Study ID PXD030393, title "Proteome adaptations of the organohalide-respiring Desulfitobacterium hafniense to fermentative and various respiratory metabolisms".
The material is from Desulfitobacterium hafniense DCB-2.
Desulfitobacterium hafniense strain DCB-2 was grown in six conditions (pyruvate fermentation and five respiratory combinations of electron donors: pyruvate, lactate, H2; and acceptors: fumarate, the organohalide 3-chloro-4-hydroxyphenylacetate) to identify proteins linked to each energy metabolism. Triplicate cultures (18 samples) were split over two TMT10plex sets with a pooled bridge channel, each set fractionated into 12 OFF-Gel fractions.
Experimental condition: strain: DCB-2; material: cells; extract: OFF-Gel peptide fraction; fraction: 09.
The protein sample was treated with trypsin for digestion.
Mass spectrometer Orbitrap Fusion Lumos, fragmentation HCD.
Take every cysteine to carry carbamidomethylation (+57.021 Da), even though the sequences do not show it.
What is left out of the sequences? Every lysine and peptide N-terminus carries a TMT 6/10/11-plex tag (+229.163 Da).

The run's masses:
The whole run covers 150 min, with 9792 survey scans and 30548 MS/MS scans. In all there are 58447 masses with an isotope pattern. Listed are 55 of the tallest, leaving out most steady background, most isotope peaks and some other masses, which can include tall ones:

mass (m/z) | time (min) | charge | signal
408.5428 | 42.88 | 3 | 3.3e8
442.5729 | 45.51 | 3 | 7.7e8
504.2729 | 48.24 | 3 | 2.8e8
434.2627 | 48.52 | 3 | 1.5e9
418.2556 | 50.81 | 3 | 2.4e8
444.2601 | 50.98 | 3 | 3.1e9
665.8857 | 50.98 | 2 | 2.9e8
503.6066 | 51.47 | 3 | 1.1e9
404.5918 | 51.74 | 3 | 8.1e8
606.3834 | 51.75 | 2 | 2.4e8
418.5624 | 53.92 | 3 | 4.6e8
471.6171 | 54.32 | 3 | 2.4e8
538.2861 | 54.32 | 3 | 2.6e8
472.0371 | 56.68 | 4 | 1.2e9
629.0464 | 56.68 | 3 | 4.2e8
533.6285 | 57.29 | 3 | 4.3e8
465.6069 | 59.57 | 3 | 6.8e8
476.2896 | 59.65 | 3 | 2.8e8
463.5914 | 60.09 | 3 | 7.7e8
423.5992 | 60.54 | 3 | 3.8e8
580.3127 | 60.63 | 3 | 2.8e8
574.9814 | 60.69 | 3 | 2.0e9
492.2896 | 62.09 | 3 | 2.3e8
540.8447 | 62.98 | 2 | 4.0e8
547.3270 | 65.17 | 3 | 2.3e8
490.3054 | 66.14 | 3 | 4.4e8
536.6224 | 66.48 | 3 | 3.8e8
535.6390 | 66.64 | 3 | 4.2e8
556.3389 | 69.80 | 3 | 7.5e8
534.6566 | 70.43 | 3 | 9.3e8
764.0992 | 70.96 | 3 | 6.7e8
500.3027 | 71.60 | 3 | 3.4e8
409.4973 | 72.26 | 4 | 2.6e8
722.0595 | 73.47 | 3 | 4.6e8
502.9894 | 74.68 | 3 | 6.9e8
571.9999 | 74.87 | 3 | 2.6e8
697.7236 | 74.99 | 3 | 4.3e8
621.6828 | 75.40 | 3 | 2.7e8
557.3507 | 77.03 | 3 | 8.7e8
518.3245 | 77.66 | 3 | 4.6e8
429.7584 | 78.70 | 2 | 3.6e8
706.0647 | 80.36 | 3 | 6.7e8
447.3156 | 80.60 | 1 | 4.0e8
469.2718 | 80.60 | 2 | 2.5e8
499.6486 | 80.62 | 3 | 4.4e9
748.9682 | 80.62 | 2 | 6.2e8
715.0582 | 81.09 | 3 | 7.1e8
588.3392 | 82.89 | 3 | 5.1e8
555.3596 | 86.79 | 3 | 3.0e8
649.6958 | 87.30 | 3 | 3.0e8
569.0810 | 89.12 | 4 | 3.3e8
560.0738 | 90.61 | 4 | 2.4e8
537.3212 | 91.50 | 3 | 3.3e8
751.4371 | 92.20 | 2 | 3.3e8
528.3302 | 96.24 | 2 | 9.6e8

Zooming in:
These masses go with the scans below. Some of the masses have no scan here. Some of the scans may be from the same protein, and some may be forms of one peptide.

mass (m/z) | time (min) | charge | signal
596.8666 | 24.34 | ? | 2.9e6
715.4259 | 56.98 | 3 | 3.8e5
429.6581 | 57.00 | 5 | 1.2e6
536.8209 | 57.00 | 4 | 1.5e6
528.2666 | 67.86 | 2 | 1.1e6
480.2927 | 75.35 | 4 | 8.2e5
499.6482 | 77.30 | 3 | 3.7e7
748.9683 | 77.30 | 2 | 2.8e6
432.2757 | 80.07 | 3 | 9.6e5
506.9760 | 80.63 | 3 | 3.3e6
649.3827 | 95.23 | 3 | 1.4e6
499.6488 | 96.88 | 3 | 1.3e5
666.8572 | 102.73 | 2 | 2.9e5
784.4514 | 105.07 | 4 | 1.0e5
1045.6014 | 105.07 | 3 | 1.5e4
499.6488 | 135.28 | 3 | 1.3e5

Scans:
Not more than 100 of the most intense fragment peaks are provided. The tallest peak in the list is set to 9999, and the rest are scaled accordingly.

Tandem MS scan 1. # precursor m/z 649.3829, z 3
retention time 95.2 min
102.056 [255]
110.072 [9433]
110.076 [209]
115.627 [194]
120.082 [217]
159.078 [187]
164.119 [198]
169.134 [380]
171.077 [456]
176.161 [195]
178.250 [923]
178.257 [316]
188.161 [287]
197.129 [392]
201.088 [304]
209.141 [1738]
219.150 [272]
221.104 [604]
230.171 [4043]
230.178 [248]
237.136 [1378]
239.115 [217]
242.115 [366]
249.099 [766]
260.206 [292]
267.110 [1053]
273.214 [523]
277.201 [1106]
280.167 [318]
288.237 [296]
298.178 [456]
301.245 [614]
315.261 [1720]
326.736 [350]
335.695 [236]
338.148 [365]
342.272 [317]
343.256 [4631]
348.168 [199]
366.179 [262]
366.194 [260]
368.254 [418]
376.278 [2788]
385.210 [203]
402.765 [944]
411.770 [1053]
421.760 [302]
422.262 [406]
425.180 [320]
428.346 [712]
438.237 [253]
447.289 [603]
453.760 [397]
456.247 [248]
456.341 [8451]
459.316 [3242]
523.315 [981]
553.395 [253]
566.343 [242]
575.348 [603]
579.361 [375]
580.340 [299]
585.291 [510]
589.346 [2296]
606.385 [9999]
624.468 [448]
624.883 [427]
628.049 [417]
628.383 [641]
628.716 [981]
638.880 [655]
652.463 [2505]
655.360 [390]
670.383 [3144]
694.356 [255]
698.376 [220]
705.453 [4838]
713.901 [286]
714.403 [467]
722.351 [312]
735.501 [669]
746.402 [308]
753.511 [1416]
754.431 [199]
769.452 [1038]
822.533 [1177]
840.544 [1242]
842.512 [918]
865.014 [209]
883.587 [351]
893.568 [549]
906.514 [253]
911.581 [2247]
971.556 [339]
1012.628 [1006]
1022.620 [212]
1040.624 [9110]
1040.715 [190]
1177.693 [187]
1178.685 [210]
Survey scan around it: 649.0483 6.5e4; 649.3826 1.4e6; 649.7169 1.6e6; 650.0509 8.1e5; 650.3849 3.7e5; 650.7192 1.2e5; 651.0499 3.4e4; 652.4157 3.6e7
Rank 1: IIPVTSAEHVFM[Oxidation]K
Match probability: 99%
Source protein: TrkA-N domain protein (Dhaf_1585, B8FPB0)
Assigned peaks:
376.278	y(1) +K
523.315	y(2) +M[Oxidation]
670.383	y(3) +F
335.695	y(3)²⁺
769.452	y(4) +V
906.514	y(5) +H
453.760	y(5)²⁺
343.256	b(1) +I
456.341	b(2) +I
553.395	b(3) +P
652.463	b(4) +V
753.511	b(5) +T
840.544	b(6) +S
911.581	b(7) +A
1040.624	b(8) +E
1177.693	b(9) +H
589.346	b(9)²⁺
638.880	b(10)²⁺ +V
459.316	y(2)-CH4SO
606.385	y(3)-CH4SO
705.453	y(4)-CH4SO
842.512	y(5)-CH4SO
421.760	y(5)-CH4SO²⁺
971.556	y(6)-CH4SO
735.501	b(5)-H2O
822.533	b(6)-H2O
893.568	b(7)-H2O
1022.620	b(8)-H2O
580.340	b(9)-H2O²⁺
315.261	a(1)
428.346	a(2)
624.468	a(4)
883.587	a(7)
1012.628	a(8)
628.049	precursor-CH4SO³⁺
159.078	internal-SA
169.134	internal-PV-CO
197.129	internal-PV
201.088	internal-AE
209.141	internal-HV-CO
237.136	internal-HV
239.115	internal-EH-CO
249.099	internal-EH-H2O
267.110	internal-EH
280.167	internal-PVT-H2O
298.178	internal-PVT
338.148	internal-AEH
348.168	internal-EHV-H2O
366.179	internal-EHV
385.210	internal-PVTS
425.180	internal-SAEH
456.247	internal-PVTSA
585.291	internal-PVTSAE
102.056	immonium E
110.072	immonium H
120.082	immonium F
230.171	cleaved tag
628.383	precursor-CH4SO³⁺ M+1
628.716	precursor-CH4SO³⁺ M+2

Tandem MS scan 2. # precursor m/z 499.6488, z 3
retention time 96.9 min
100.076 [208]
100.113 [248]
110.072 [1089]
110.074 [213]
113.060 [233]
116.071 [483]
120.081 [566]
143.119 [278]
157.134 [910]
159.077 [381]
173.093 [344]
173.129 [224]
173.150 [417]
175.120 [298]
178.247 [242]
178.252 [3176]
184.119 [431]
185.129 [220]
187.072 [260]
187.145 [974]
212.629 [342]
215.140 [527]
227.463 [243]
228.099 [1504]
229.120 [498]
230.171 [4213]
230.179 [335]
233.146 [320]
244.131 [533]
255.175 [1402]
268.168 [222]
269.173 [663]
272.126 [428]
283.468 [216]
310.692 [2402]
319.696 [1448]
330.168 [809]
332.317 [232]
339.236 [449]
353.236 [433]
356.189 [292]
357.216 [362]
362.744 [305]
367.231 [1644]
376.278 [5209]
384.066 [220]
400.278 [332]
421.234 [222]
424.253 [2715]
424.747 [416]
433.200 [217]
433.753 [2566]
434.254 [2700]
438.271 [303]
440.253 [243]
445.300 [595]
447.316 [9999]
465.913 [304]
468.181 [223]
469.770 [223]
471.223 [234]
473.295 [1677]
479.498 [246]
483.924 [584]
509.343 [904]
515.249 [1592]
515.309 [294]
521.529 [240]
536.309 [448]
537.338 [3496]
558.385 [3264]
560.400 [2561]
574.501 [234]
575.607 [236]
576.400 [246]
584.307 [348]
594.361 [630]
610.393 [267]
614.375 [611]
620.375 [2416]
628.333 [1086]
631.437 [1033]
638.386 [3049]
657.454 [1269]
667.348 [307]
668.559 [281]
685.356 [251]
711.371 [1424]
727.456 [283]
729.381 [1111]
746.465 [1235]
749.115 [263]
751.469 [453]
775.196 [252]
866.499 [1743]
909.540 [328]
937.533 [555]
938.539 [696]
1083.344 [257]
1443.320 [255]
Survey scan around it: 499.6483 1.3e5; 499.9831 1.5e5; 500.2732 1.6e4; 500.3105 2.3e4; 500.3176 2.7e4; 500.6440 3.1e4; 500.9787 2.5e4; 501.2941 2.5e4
Rank 1: HGLTIDALAK
Match probability: 99%
Source protein: Peptidoglycan-binding LysM (Dhaf_2242, B8FSR2)
Assigned peaks:
376.278	y(1) +K
447.316	y(2) +A
560.400	y(3) +L
631.437	y(4) +A
746.465	y(5) +D
367.231	b(1) +H
184.119	b(1)²⁺
424.253	b(2) +G
212.629	b(2)²⁺
537.338	b(3) +L
269.173	b(3)²⁺
638.386	b(4) +T
319.696	b(4)²⁺
751.469	b(5) +I
866.499	b(6) +D
433.753	b(6)²⁺
937.533	b(7) +A
620.375	b(4)-H2O
310.692	b(4)-H2O²⁺
424.747	b(6)-H2O²⁺
339.236	a(1)
509.343	a(3)
610.393	a(4)
909.540	a(7)
157.134	internal-AL-CO
159.077	internal-DA-CO
185.129	internal-AL
187.072	internal-DA
187.145	internal-LT-CO
215.140	internal-LT
229.120	internal-ID
330.168	internal-TID
110.072	immonium H
230.171	cleaved tag
434.254	b(6)²⁺ M+1

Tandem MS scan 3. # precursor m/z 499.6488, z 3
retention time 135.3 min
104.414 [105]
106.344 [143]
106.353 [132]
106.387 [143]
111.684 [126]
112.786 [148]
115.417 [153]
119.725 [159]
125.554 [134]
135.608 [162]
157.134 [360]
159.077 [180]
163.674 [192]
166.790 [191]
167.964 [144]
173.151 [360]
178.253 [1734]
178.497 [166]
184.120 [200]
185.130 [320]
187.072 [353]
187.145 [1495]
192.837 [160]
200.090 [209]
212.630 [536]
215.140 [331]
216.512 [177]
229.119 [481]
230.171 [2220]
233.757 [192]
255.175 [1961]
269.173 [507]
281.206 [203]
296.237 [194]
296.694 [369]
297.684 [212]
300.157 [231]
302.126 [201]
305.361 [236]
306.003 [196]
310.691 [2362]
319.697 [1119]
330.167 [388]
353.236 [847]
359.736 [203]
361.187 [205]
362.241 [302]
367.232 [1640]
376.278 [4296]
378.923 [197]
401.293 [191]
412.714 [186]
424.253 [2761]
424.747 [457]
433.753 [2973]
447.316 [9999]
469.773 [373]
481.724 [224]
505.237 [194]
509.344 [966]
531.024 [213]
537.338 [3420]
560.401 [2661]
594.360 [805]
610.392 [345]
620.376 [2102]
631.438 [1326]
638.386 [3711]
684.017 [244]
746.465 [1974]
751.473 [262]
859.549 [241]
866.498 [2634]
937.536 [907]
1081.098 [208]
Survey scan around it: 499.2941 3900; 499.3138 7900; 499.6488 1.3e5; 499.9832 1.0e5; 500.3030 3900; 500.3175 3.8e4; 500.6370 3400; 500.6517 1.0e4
Same precursor as scan 2, but 38 min later. Recurring here: that scan's b(6), b(6)²⁺, b(7), y(1), y(2), y(3), y(4) and y(5).
Rank 1: HGLTIDALAK
Match probability: 99%
Source protein: Peptidoglycan-binding LysM (Dhaf_2242, B8FSR2)
Assigned peaks:
376.278	y(1) +K
447.316	y(2) +A
560.401	y(3) +L
631.438	y(4) +A
746.465	y(5) +D
859.549	y(6) +I
367.232	b(1) +H
184.120	b(1)²⁺
424.253	b(2) +G
212.630	b(2)²⁺
537.338	b(3) +L
269.173	b(3)²⁺
638.386	b(4) +T
319.697	b(4)²⁺
751.473	b(5) +I
866.498	b(6) +D
433.753	b(6)²⁺
937.536	b(7) +A
620.376	b(4)-H2O
310.691	b(4)-H2O²⁺
424.747	b(6)-H2O²⁺
509.344	a(3)
610.392	a(4)
157.134	internal-AL-CO
159.077	internal-DA-CO
185.130	internal-AL
187.072	internal-DA
187.145	internal-LT-CO
215.140	internal-LT
229.119	internal-ID
300.157	internal-IDA
330.167	internal-TID
230.171	cleaved tag

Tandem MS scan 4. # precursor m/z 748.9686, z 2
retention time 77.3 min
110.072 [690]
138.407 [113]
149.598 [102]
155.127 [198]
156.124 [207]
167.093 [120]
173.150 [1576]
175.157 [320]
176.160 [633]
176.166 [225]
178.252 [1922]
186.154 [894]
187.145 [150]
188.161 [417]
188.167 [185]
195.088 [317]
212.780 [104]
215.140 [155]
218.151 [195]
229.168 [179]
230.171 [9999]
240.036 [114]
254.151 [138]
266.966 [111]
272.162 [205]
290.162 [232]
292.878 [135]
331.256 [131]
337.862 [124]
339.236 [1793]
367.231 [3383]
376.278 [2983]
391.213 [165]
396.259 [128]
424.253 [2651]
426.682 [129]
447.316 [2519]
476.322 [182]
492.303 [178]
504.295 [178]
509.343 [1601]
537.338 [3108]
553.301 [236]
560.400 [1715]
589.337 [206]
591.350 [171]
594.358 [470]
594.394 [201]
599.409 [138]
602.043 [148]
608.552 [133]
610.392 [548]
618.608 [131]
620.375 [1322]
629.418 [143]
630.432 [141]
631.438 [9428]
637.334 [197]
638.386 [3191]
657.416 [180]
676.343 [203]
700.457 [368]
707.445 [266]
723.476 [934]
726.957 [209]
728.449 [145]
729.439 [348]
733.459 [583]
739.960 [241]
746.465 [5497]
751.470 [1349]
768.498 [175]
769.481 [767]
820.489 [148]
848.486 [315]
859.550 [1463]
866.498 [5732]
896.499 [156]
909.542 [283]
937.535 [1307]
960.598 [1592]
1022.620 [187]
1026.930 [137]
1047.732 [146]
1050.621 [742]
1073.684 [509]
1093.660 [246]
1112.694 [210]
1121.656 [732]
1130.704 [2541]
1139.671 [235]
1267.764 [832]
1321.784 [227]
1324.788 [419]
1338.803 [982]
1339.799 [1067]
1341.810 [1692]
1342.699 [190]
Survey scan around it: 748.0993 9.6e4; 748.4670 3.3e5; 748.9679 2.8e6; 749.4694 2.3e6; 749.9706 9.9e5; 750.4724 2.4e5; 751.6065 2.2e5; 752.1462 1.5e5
The same neutral mass as scan 2, at another charge, but 20 min earlier. The peaks in common include scan 2's b(5), b(6), b(7), y(1), y(2), y(3), y(4) and y(5).
Rank 1: HGLTIDALAK
Match probability: 99%
Source protein: Peptidoglycan-binding LysM (Dhaf_2242, B8FSR2)
Assigned peaks:
376.278	y(1) +K
447.316	y(2) +A
560.400	y(3) +L
631.438	y(4) +A
746.465	y(5) +D
859.550	y(6) +I
960.598	y(7) +T
1073.684	y(8) +L
1130.704	y(9) +G
367.231	b(1) +H
424.253	b(2) +G
537.338	b(3) +L
638.386	b(4) +T
751.470	b(5) +I
866.498	b(6) +D
937.535	b(7) +A
1050.621	b(8) +L
1121.656	b(9) +A
728.449	y(5)-H2O
729.439	y(5)-NH3
1112.694	y(9)-H2O
620.375	b(4)-H2O
733.459	b(5)-H2O
848.486	b(6)-H2O
339.236	a(1)
396.259	a(2)
509.343	a(3)
610.392	a(4)
723.476	a(5)
909.542	a(7)
1022.620	a(8)
1093.660	a(9)
739.960	precursor-H2O²⁺
187.145	internal-LT-CO
215.140	internal-LT
254.151	internal-GLT-H2O
272.162	internal-GLT
110.072	immonium H
230.171	cleaved tag

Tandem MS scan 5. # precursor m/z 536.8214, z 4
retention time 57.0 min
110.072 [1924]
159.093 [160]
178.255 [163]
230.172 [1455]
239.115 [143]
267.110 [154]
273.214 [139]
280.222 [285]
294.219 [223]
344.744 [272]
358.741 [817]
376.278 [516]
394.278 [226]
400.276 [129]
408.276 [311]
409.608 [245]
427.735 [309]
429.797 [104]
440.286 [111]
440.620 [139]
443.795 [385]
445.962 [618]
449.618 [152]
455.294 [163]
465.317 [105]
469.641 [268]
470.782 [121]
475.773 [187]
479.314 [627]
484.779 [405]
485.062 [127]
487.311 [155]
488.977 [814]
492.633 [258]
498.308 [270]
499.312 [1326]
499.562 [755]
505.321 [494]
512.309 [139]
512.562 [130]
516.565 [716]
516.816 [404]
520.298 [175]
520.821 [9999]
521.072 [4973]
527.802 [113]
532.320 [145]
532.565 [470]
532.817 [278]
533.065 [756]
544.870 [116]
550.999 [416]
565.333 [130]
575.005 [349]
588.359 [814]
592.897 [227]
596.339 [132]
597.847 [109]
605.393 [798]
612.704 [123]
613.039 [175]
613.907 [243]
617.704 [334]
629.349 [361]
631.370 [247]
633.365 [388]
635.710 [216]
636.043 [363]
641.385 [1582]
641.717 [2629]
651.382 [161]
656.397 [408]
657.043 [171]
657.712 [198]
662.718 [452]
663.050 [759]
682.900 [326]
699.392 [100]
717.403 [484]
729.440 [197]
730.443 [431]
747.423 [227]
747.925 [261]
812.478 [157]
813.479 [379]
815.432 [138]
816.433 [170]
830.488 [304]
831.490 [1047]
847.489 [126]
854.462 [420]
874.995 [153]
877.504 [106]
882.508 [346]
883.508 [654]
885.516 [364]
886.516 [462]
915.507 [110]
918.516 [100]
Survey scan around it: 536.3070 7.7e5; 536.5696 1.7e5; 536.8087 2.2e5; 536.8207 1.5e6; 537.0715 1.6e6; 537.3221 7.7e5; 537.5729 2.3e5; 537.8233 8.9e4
Rank 1: KEVAALRHEM[Oxidation]EK
Match probability: 90%
Source protein: Small ribosomal subunit protein uS2 (rpsB, B8FRG5)
Assigned peaks:
376.278	y(1) +K
505.321	y(2) +E
294.219	b(1)²⁺ +K
358.741	b(2)²⁺ +E
408.276	b(3)²⁺ +V
443.795	b(4)²⁺ +A
479.314	b(5)²⁺ +A
613.907	b(7)²⁺ +LR
409.608	b(7)³⁺
455.294	b(8)³⁺ +H
498.308	b(9)³⁺ +E
487.311	y(2)-H2O
588.359	y(3)-CH4SO
717.403	y(4)-CH4SO
854.462	y(5)-CH4SO
605.393	b(7)-NH3²⁺
520.821	precursor-CH4SO⁴⁺
532.320	precursor-H2O⁴⁺
532.565	precursor-NH3⁴⁺
110.072	immonium H
230.172	cleaved tag
521.072	precursor-CH4SO⁴⁺ M+1
532.817	precursor-NH3⁴⁺ M+1

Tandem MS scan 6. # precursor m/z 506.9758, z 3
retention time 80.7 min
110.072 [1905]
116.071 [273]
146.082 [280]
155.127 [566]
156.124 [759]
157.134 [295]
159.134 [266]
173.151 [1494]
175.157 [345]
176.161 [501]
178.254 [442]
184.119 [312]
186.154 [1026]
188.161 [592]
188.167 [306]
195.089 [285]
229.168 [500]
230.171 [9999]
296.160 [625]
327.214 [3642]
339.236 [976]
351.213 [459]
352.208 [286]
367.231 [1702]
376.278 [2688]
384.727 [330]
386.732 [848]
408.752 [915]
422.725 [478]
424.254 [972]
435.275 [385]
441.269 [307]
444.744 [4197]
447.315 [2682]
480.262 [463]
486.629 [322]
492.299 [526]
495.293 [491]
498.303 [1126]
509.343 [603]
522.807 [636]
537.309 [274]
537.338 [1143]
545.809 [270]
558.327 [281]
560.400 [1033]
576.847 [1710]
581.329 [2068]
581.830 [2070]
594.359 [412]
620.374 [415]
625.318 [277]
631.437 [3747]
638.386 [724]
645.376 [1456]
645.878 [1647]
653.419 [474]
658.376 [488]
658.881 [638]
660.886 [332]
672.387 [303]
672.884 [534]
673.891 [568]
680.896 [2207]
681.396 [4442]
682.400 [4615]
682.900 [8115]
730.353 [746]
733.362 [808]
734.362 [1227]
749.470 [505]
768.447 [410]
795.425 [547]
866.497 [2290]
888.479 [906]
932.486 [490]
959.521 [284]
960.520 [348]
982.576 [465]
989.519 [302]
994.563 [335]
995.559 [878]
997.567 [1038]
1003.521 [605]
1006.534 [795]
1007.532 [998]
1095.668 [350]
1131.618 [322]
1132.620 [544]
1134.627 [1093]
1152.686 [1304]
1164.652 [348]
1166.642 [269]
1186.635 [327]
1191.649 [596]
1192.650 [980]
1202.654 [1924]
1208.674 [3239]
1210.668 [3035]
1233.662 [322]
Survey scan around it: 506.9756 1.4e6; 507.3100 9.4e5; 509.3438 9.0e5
Compared with scan 2, this peptide measures about 21.98 Da heavier. Recurring here: scan 2's b(1)²⁺, b(2), b(3), b(4), y(1), y(2), y(3) and y(4). Moved by the same mass, divided by the ion's charge: that scan's b(6) to 888.479, b(6)²⁺ to 444.744, b(7) to 959.521, y(5) to 768.447.
Rank 1: HGLTIDALAK and a sodium ion in place of a proton (+21.982 Da), position not fixed by the fragments
Match probability: 90%
Source protein: Peptidoglycan-binding LysM (Dhaf_2242, B8FSR2)
Assigned peaks:
376.278	y(1) +K
447.315	y(2) +A
560.400	y(3) +L
631.437	y(4) +A
768.447	y(5) +D[Cation:Na]
384.727	y(5)²⁺
441.269	y(6)²⁺ +I
982.576	y(7) +T
1095.668	y(8) +L
1152.686	y(9) +G
576.847	y(9)²⁺
367.231	b(1) +H
184.119	b(1)²⁺
424.254	b(2) +G
537.338	b(3) +L
638.386	b(4) +T
888.479	b(6) +ID[Cation:Na]
444.744	b(6)²⁺
959.521	b(7) +A
480.262	b(7)²⁺
620.374	b(4)-H2O
339.236	a(1)
509.343	a(3)
110.072	immonium H
230.171	cleaved tag

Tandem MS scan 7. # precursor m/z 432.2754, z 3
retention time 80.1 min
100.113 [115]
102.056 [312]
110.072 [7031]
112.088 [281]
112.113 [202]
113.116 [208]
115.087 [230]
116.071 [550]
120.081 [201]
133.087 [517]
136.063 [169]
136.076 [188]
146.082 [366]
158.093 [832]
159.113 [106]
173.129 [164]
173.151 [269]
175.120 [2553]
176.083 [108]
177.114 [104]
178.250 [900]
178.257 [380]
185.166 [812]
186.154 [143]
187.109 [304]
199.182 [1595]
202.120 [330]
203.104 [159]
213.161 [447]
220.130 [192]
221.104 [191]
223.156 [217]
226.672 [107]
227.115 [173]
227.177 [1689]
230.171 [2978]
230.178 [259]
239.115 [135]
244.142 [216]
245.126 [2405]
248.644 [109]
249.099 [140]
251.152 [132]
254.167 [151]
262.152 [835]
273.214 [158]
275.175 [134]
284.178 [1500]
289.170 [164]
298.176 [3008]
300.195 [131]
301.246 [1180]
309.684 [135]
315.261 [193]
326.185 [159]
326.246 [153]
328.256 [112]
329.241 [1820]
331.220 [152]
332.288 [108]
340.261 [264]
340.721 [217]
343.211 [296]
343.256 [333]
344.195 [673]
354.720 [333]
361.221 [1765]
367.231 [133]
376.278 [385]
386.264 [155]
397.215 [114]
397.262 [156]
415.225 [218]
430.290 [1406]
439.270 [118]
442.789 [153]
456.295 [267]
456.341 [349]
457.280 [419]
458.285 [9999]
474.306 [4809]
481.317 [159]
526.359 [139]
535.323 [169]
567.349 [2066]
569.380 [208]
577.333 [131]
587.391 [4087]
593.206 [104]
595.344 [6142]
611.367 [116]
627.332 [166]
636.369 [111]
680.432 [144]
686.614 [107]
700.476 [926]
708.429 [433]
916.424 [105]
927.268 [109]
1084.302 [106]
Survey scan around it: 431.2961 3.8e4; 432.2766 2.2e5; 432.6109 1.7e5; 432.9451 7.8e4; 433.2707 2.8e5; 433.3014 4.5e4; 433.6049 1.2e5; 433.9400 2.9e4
Rank 1: VEHLILVSR
Match probability: 99%
Source protein: N-acetylmuramoyl-L-alanine amidase (Dhaf_0822, B8FWZ9)
Assigned peaks:
175.120	y(1) +R
262.152	y(2) +S
361.221	y(3) +V
474.306	y(4) +L
587.391	y(5) +I
700.476	y(6) +L
329.241	b(1) +V
458.285	b(2) +E
595.344	b(3) +H
298.176	b(3)²⁺
708.429	b(4) +L
354.720	b(4)²⁺
158.093	y(1)-NH3
244.142	y(2)-H2O
245.126	y(2)-NH3
343.211	y(3)-H2O
344.195	y(3)-NH3
456.295	y(4)-H2O
457.280	y(4)-NH3
569.380	y(5)-H2O
577.333	b(3)-H2O
289.170	b(3)-H2O²⁺
301.246	a(1)
430.290	a(2)
567.349	a(3)
680.432	a(4)
159.113	internal-VS-CO
185.166	internal-LV-CO
187.109	internal-VS
199.182	internal-LI-CO
213.161	internal-LV
223.156	internal-HL-CO
227.177	internal-LI
251.152	internal-HL
300.195	internal-LVS
326.246	internal-ILV
340.261	internal-LIL
102.056	immonium E
110.072	immonium H
112.088	immonium R-NH3
230.171	cleaved tag

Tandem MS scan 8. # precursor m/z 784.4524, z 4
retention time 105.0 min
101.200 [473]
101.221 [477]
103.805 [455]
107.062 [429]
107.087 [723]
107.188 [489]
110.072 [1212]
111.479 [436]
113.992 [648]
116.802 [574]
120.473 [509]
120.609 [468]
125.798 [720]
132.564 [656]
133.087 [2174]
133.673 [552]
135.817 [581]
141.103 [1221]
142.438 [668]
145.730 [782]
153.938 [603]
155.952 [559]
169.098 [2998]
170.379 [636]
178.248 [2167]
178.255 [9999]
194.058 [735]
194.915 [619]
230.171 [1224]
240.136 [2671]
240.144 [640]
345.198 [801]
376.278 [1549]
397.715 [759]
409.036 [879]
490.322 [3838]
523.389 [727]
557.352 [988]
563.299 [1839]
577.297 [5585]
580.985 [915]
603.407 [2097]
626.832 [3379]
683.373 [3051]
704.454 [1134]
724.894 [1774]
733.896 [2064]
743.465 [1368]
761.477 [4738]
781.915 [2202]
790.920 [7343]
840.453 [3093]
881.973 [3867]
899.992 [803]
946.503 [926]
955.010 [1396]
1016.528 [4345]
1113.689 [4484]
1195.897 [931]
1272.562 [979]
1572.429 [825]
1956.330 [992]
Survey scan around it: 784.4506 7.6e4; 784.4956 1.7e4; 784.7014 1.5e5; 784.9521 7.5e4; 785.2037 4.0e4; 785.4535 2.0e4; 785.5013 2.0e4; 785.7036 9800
Rank 1: DAATTAQGAHVLTNVTQIPAALGTLNK
Match probability: 99%
Source protein: Phage-like element pbsx protein XkdK (Dhaf_4803, B8FZ46)
Assigned peaks:
376.278	y(1) +K
490.322	y(2) +N
603.407	y(3) +L
704.454	y(4) +T
761.477	y(5) +G
1113.689	y(9)
557.352	y(9)²⁺
345.198	b(1) +D
1016.528	b(9)
577.297	b(10)²⁺ +H
626.832	b(11)²⁺ +V
683.373	b(12)²⁺ +L
733.896	b(13)²⁺ +T
790.920	b(14)²⁺ +N
840.453	b(15)²⁺ +V
955.010	b(17)²⁺ +TQ
743.465	y(5)-H2O
724.894	b(13)-H2O²⁺
781.915	b(14)-H2O²⁺
881.973	b(16)-H2O²⁺
946.503	b(17)-NH3²⁺
141.103	internal-PA-CO
169.098	internal-PA
240.136	internal-PAA
110.072	immonium H
230.171	cleaved tag

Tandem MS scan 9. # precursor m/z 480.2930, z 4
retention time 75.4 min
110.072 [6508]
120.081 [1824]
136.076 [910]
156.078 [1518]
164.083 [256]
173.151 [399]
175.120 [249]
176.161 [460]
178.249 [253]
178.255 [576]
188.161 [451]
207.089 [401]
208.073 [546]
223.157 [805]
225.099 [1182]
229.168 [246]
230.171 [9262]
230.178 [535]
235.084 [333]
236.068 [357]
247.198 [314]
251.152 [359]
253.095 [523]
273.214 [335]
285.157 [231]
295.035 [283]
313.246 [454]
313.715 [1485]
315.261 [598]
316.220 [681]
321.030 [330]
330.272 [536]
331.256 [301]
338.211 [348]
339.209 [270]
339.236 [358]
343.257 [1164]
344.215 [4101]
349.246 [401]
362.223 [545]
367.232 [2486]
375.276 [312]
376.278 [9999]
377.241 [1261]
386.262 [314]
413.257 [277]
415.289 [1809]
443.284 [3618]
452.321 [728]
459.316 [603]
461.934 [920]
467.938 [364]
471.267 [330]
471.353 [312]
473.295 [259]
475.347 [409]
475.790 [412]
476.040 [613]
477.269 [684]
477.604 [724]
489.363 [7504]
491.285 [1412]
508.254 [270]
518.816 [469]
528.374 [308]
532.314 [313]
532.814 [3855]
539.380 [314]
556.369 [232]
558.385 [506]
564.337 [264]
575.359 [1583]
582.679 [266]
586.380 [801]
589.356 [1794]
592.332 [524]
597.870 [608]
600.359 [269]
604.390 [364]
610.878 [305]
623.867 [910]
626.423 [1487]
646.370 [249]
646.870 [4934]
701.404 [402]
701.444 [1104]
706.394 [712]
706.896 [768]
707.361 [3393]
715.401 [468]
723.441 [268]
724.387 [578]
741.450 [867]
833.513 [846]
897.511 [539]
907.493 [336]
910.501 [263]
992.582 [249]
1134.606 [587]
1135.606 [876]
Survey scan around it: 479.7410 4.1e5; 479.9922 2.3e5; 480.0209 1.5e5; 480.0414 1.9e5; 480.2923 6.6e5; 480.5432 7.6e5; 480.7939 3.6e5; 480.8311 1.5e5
Rank 1: FNTDKLN[Deamidated]HIK
Match probability: 99%
Source protein: Ferredoxin-like protein (Dhaf_2773, B8FX78)
Assigned peaks:
376.278	y(1) +K
489.363	y(2) +I
626.423	y(3) +H
313.715	y(3)²⁺
741.450	y(4) +N[Deamidated]
377.241	b(1) +F
491.285	b(2) +N
592.332	b(3) +T
707.361	b(4) +D
532.814	b(5)²⁺ +K
589.356	b(6)²⁺ +L
646.870	b(7)²⁺ +N[Deamidated]
715.401	b(8)²⁺ +H
477.269	b(8)³⁺
471.353	y(2)-H2O
723.441	y(4)-H2O
706.394	b(8)-H2O²⁺
349.246	a(1)
564.337	a(3)
475.790	precursor-H2O⁴⁺
476.040	precursor-NH3⁴⁺
223.157	internal-HI-CO
225.099	internal-N[Deamidated]H-CO
251.152	internal-HI
253.095	internal-N[Deamidated]H
473.295	internal-DK
586.380	internal-DKL
701.404	internal-DKLN[Deamidated]
110.072	immonium H
120.081	immonium F
230.171	cleaved tag
477.604	b(8)³⁺ M+1
706.896	b(8)-H2O²⁺ M+1

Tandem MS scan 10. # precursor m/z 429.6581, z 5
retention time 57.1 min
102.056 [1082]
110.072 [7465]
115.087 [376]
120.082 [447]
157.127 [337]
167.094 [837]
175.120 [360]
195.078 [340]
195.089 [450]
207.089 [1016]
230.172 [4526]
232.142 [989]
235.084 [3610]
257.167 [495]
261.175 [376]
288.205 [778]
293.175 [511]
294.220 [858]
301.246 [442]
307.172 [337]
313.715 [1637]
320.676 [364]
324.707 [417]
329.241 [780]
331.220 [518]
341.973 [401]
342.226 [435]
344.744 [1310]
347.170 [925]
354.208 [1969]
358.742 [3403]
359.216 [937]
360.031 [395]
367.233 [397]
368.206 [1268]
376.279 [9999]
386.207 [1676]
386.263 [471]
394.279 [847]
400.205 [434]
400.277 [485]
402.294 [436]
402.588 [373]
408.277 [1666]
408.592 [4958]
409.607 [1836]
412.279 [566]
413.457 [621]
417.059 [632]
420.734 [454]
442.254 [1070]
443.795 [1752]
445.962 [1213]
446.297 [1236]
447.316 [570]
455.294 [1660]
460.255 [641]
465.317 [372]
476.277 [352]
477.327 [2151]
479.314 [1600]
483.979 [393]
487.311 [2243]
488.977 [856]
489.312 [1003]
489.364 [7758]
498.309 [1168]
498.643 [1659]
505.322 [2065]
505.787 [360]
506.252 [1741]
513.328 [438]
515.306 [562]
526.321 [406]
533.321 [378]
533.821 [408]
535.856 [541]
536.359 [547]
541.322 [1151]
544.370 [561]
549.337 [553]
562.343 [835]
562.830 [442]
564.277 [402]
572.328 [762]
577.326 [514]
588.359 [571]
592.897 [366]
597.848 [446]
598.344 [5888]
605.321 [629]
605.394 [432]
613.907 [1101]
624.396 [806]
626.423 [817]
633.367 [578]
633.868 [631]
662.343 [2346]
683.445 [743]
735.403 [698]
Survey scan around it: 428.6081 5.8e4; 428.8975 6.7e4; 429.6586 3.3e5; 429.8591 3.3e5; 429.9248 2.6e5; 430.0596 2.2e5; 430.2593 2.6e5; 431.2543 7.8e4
Same neutral mass as scan 5, in a different charge state and at about the same time. Recurring here: that scan's b(4)²⁺, b(5)²⁺, b(7)²⁺, b(7)³⁺, b(8)³⁺, b(9)³⁺, y(1) and y(2).
Rank 1: KEVAALRHEM[Oxidation]EK
Match probability: 99%
Source protein: Small ribosomal subunit protein uS2 (rpsB, B8FRG5)
Assigned peaks:
376.279	y(1) +K
505.322	y(2) +E
294.220	b(1)²⁺ +K
358.742	b(2)²⁺ +E
408.277	b(3)²⁺ +V
443.795	b(4)²⁺ +A
479.314	b(5)²⁺ +A
535.856	b(6)²⁺ +L
613.907	b(7)²⁺ +R
409.607	b(7)³⁺
455.294	b(8)³⁺ +H
498.309	b(9)³⁺ +E
487.311	y(2)-H2O
588.359	y(3)-CH4SO
605.394	b(7)-NH3²⁺
102.056	immonium E
110.072	immonium H
230.172	cleaved tag
498.643	b(9)³⁺ M+1
536.359	b(6)²⁺ M+1

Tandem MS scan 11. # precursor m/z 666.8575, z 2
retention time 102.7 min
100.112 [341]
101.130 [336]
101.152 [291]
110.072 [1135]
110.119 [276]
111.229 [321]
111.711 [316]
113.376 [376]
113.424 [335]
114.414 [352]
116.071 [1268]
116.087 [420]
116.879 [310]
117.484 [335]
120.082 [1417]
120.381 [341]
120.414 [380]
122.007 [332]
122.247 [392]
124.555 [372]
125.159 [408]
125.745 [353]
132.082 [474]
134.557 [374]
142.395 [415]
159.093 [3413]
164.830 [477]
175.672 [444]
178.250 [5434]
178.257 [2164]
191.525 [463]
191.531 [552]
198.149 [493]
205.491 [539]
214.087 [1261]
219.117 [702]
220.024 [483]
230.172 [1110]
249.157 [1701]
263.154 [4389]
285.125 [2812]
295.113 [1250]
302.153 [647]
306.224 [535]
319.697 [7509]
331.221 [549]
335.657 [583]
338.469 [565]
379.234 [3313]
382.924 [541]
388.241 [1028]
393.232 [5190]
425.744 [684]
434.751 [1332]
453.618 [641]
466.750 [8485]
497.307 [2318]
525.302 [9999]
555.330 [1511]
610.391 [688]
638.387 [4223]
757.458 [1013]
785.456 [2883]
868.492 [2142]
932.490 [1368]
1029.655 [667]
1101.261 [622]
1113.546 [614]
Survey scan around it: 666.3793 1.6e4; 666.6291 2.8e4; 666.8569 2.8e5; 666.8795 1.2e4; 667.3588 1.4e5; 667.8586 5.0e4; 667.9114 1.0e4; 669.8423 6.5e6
Rank 1: TGHLFM[Oxidation]VWP
Match probability: 99%
Source protein: Prepilin-type N-terminal cleavage/methylation domain-containing protein (Dhaf_3553, B8FQB0)
Assigned peaks:
116.071	y(1) +P
302.153	y(2) +W
331.221	b(1) +T
388.241	b(2) +G
525.302	b(3) +H
638.387	b(4) +L
319.697	b(4)²⁺
785.456	b(5) +F
393.232	b(5)²⁺
932.490	b(6) +M[Oxidation]
466.750	b(6)²⁺
868.492	b(6)-CH4SO
497.307	a(3)
610.391	a(4)
757.458	a(5)
295.113	internal-FM[Oxidation]
110.072	immonium H
120.082	immonium F
159.093	immonium W
230.172	cleaved tag

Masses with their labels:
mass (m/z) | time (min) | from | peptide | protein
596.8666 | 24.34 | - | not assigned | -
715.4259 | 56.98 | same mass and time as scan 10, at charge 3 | KEVAALRHEM[Oxidation]EK | rpsB
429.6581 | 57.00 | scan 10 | KEVAALRHEM[Oxidation]EK | rpsB
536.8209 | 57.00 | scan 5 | KEVAALRHEM[Oxidation]EK | rpsB
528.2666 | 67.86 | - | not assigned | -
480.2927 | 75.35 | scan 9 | FNTDKLN[Deamidated]HIK | Ferredoxin-like protein (B8FX78)
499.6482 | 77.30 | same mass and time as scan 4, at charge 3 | HGLTIDALAK | Peptidoglycan-binding LysM (B8FSR2)
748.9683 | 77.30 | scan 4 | HGLTIDALAK | Peptidoglycan-binding LysM (B8FSR2)
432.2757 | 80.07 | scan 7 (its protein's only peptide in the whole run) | VEHLILVSR | N-acetylmuramoyl-L-alanine amidase (B8FWZ9) (rests on one peptide)
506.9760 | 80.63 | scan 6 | HGLTIDALAK with a sodium ion in place of a proton (+21.982 Da); the site is not settled | Peptidoglycan-binding LysM (B8FSR2)
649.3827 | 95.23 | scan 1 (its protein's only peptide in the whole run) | IIPVTSAEHVFM[Oxidation]K | TrkA-N domain protein (B8FPB0) (rests on one peptide)
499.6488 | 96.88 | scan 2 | HGLTIDALAK | Peptidoglycan-binding LysM (B8FSR2)
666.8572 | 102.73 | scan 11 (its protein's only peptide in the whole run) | TGHLFM[Oxidation]VWP | Prepilin-type N-terminal cleavage/methylation domain-containing protein (B8FQB0) (rests on one peptide)
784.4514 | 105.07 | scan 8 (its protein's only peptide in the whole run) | DAATTAQGAHVLTNVTQIPAALGTLNK | Phage-like element pbsx protein XkdK (B8FZ46) (rests on one peptide)
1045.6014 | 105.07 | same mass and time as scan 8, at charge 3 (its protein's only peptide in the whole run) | DAATTAQGAHVLTNVTQIPAALGTLNK | Phage-like element pbsx protein XkdK (B8FZ46) (rests on one peptide)
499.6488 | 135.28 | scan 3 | HGLTIDALAK | Peptidoglycan-binding LysM (B8FSR2)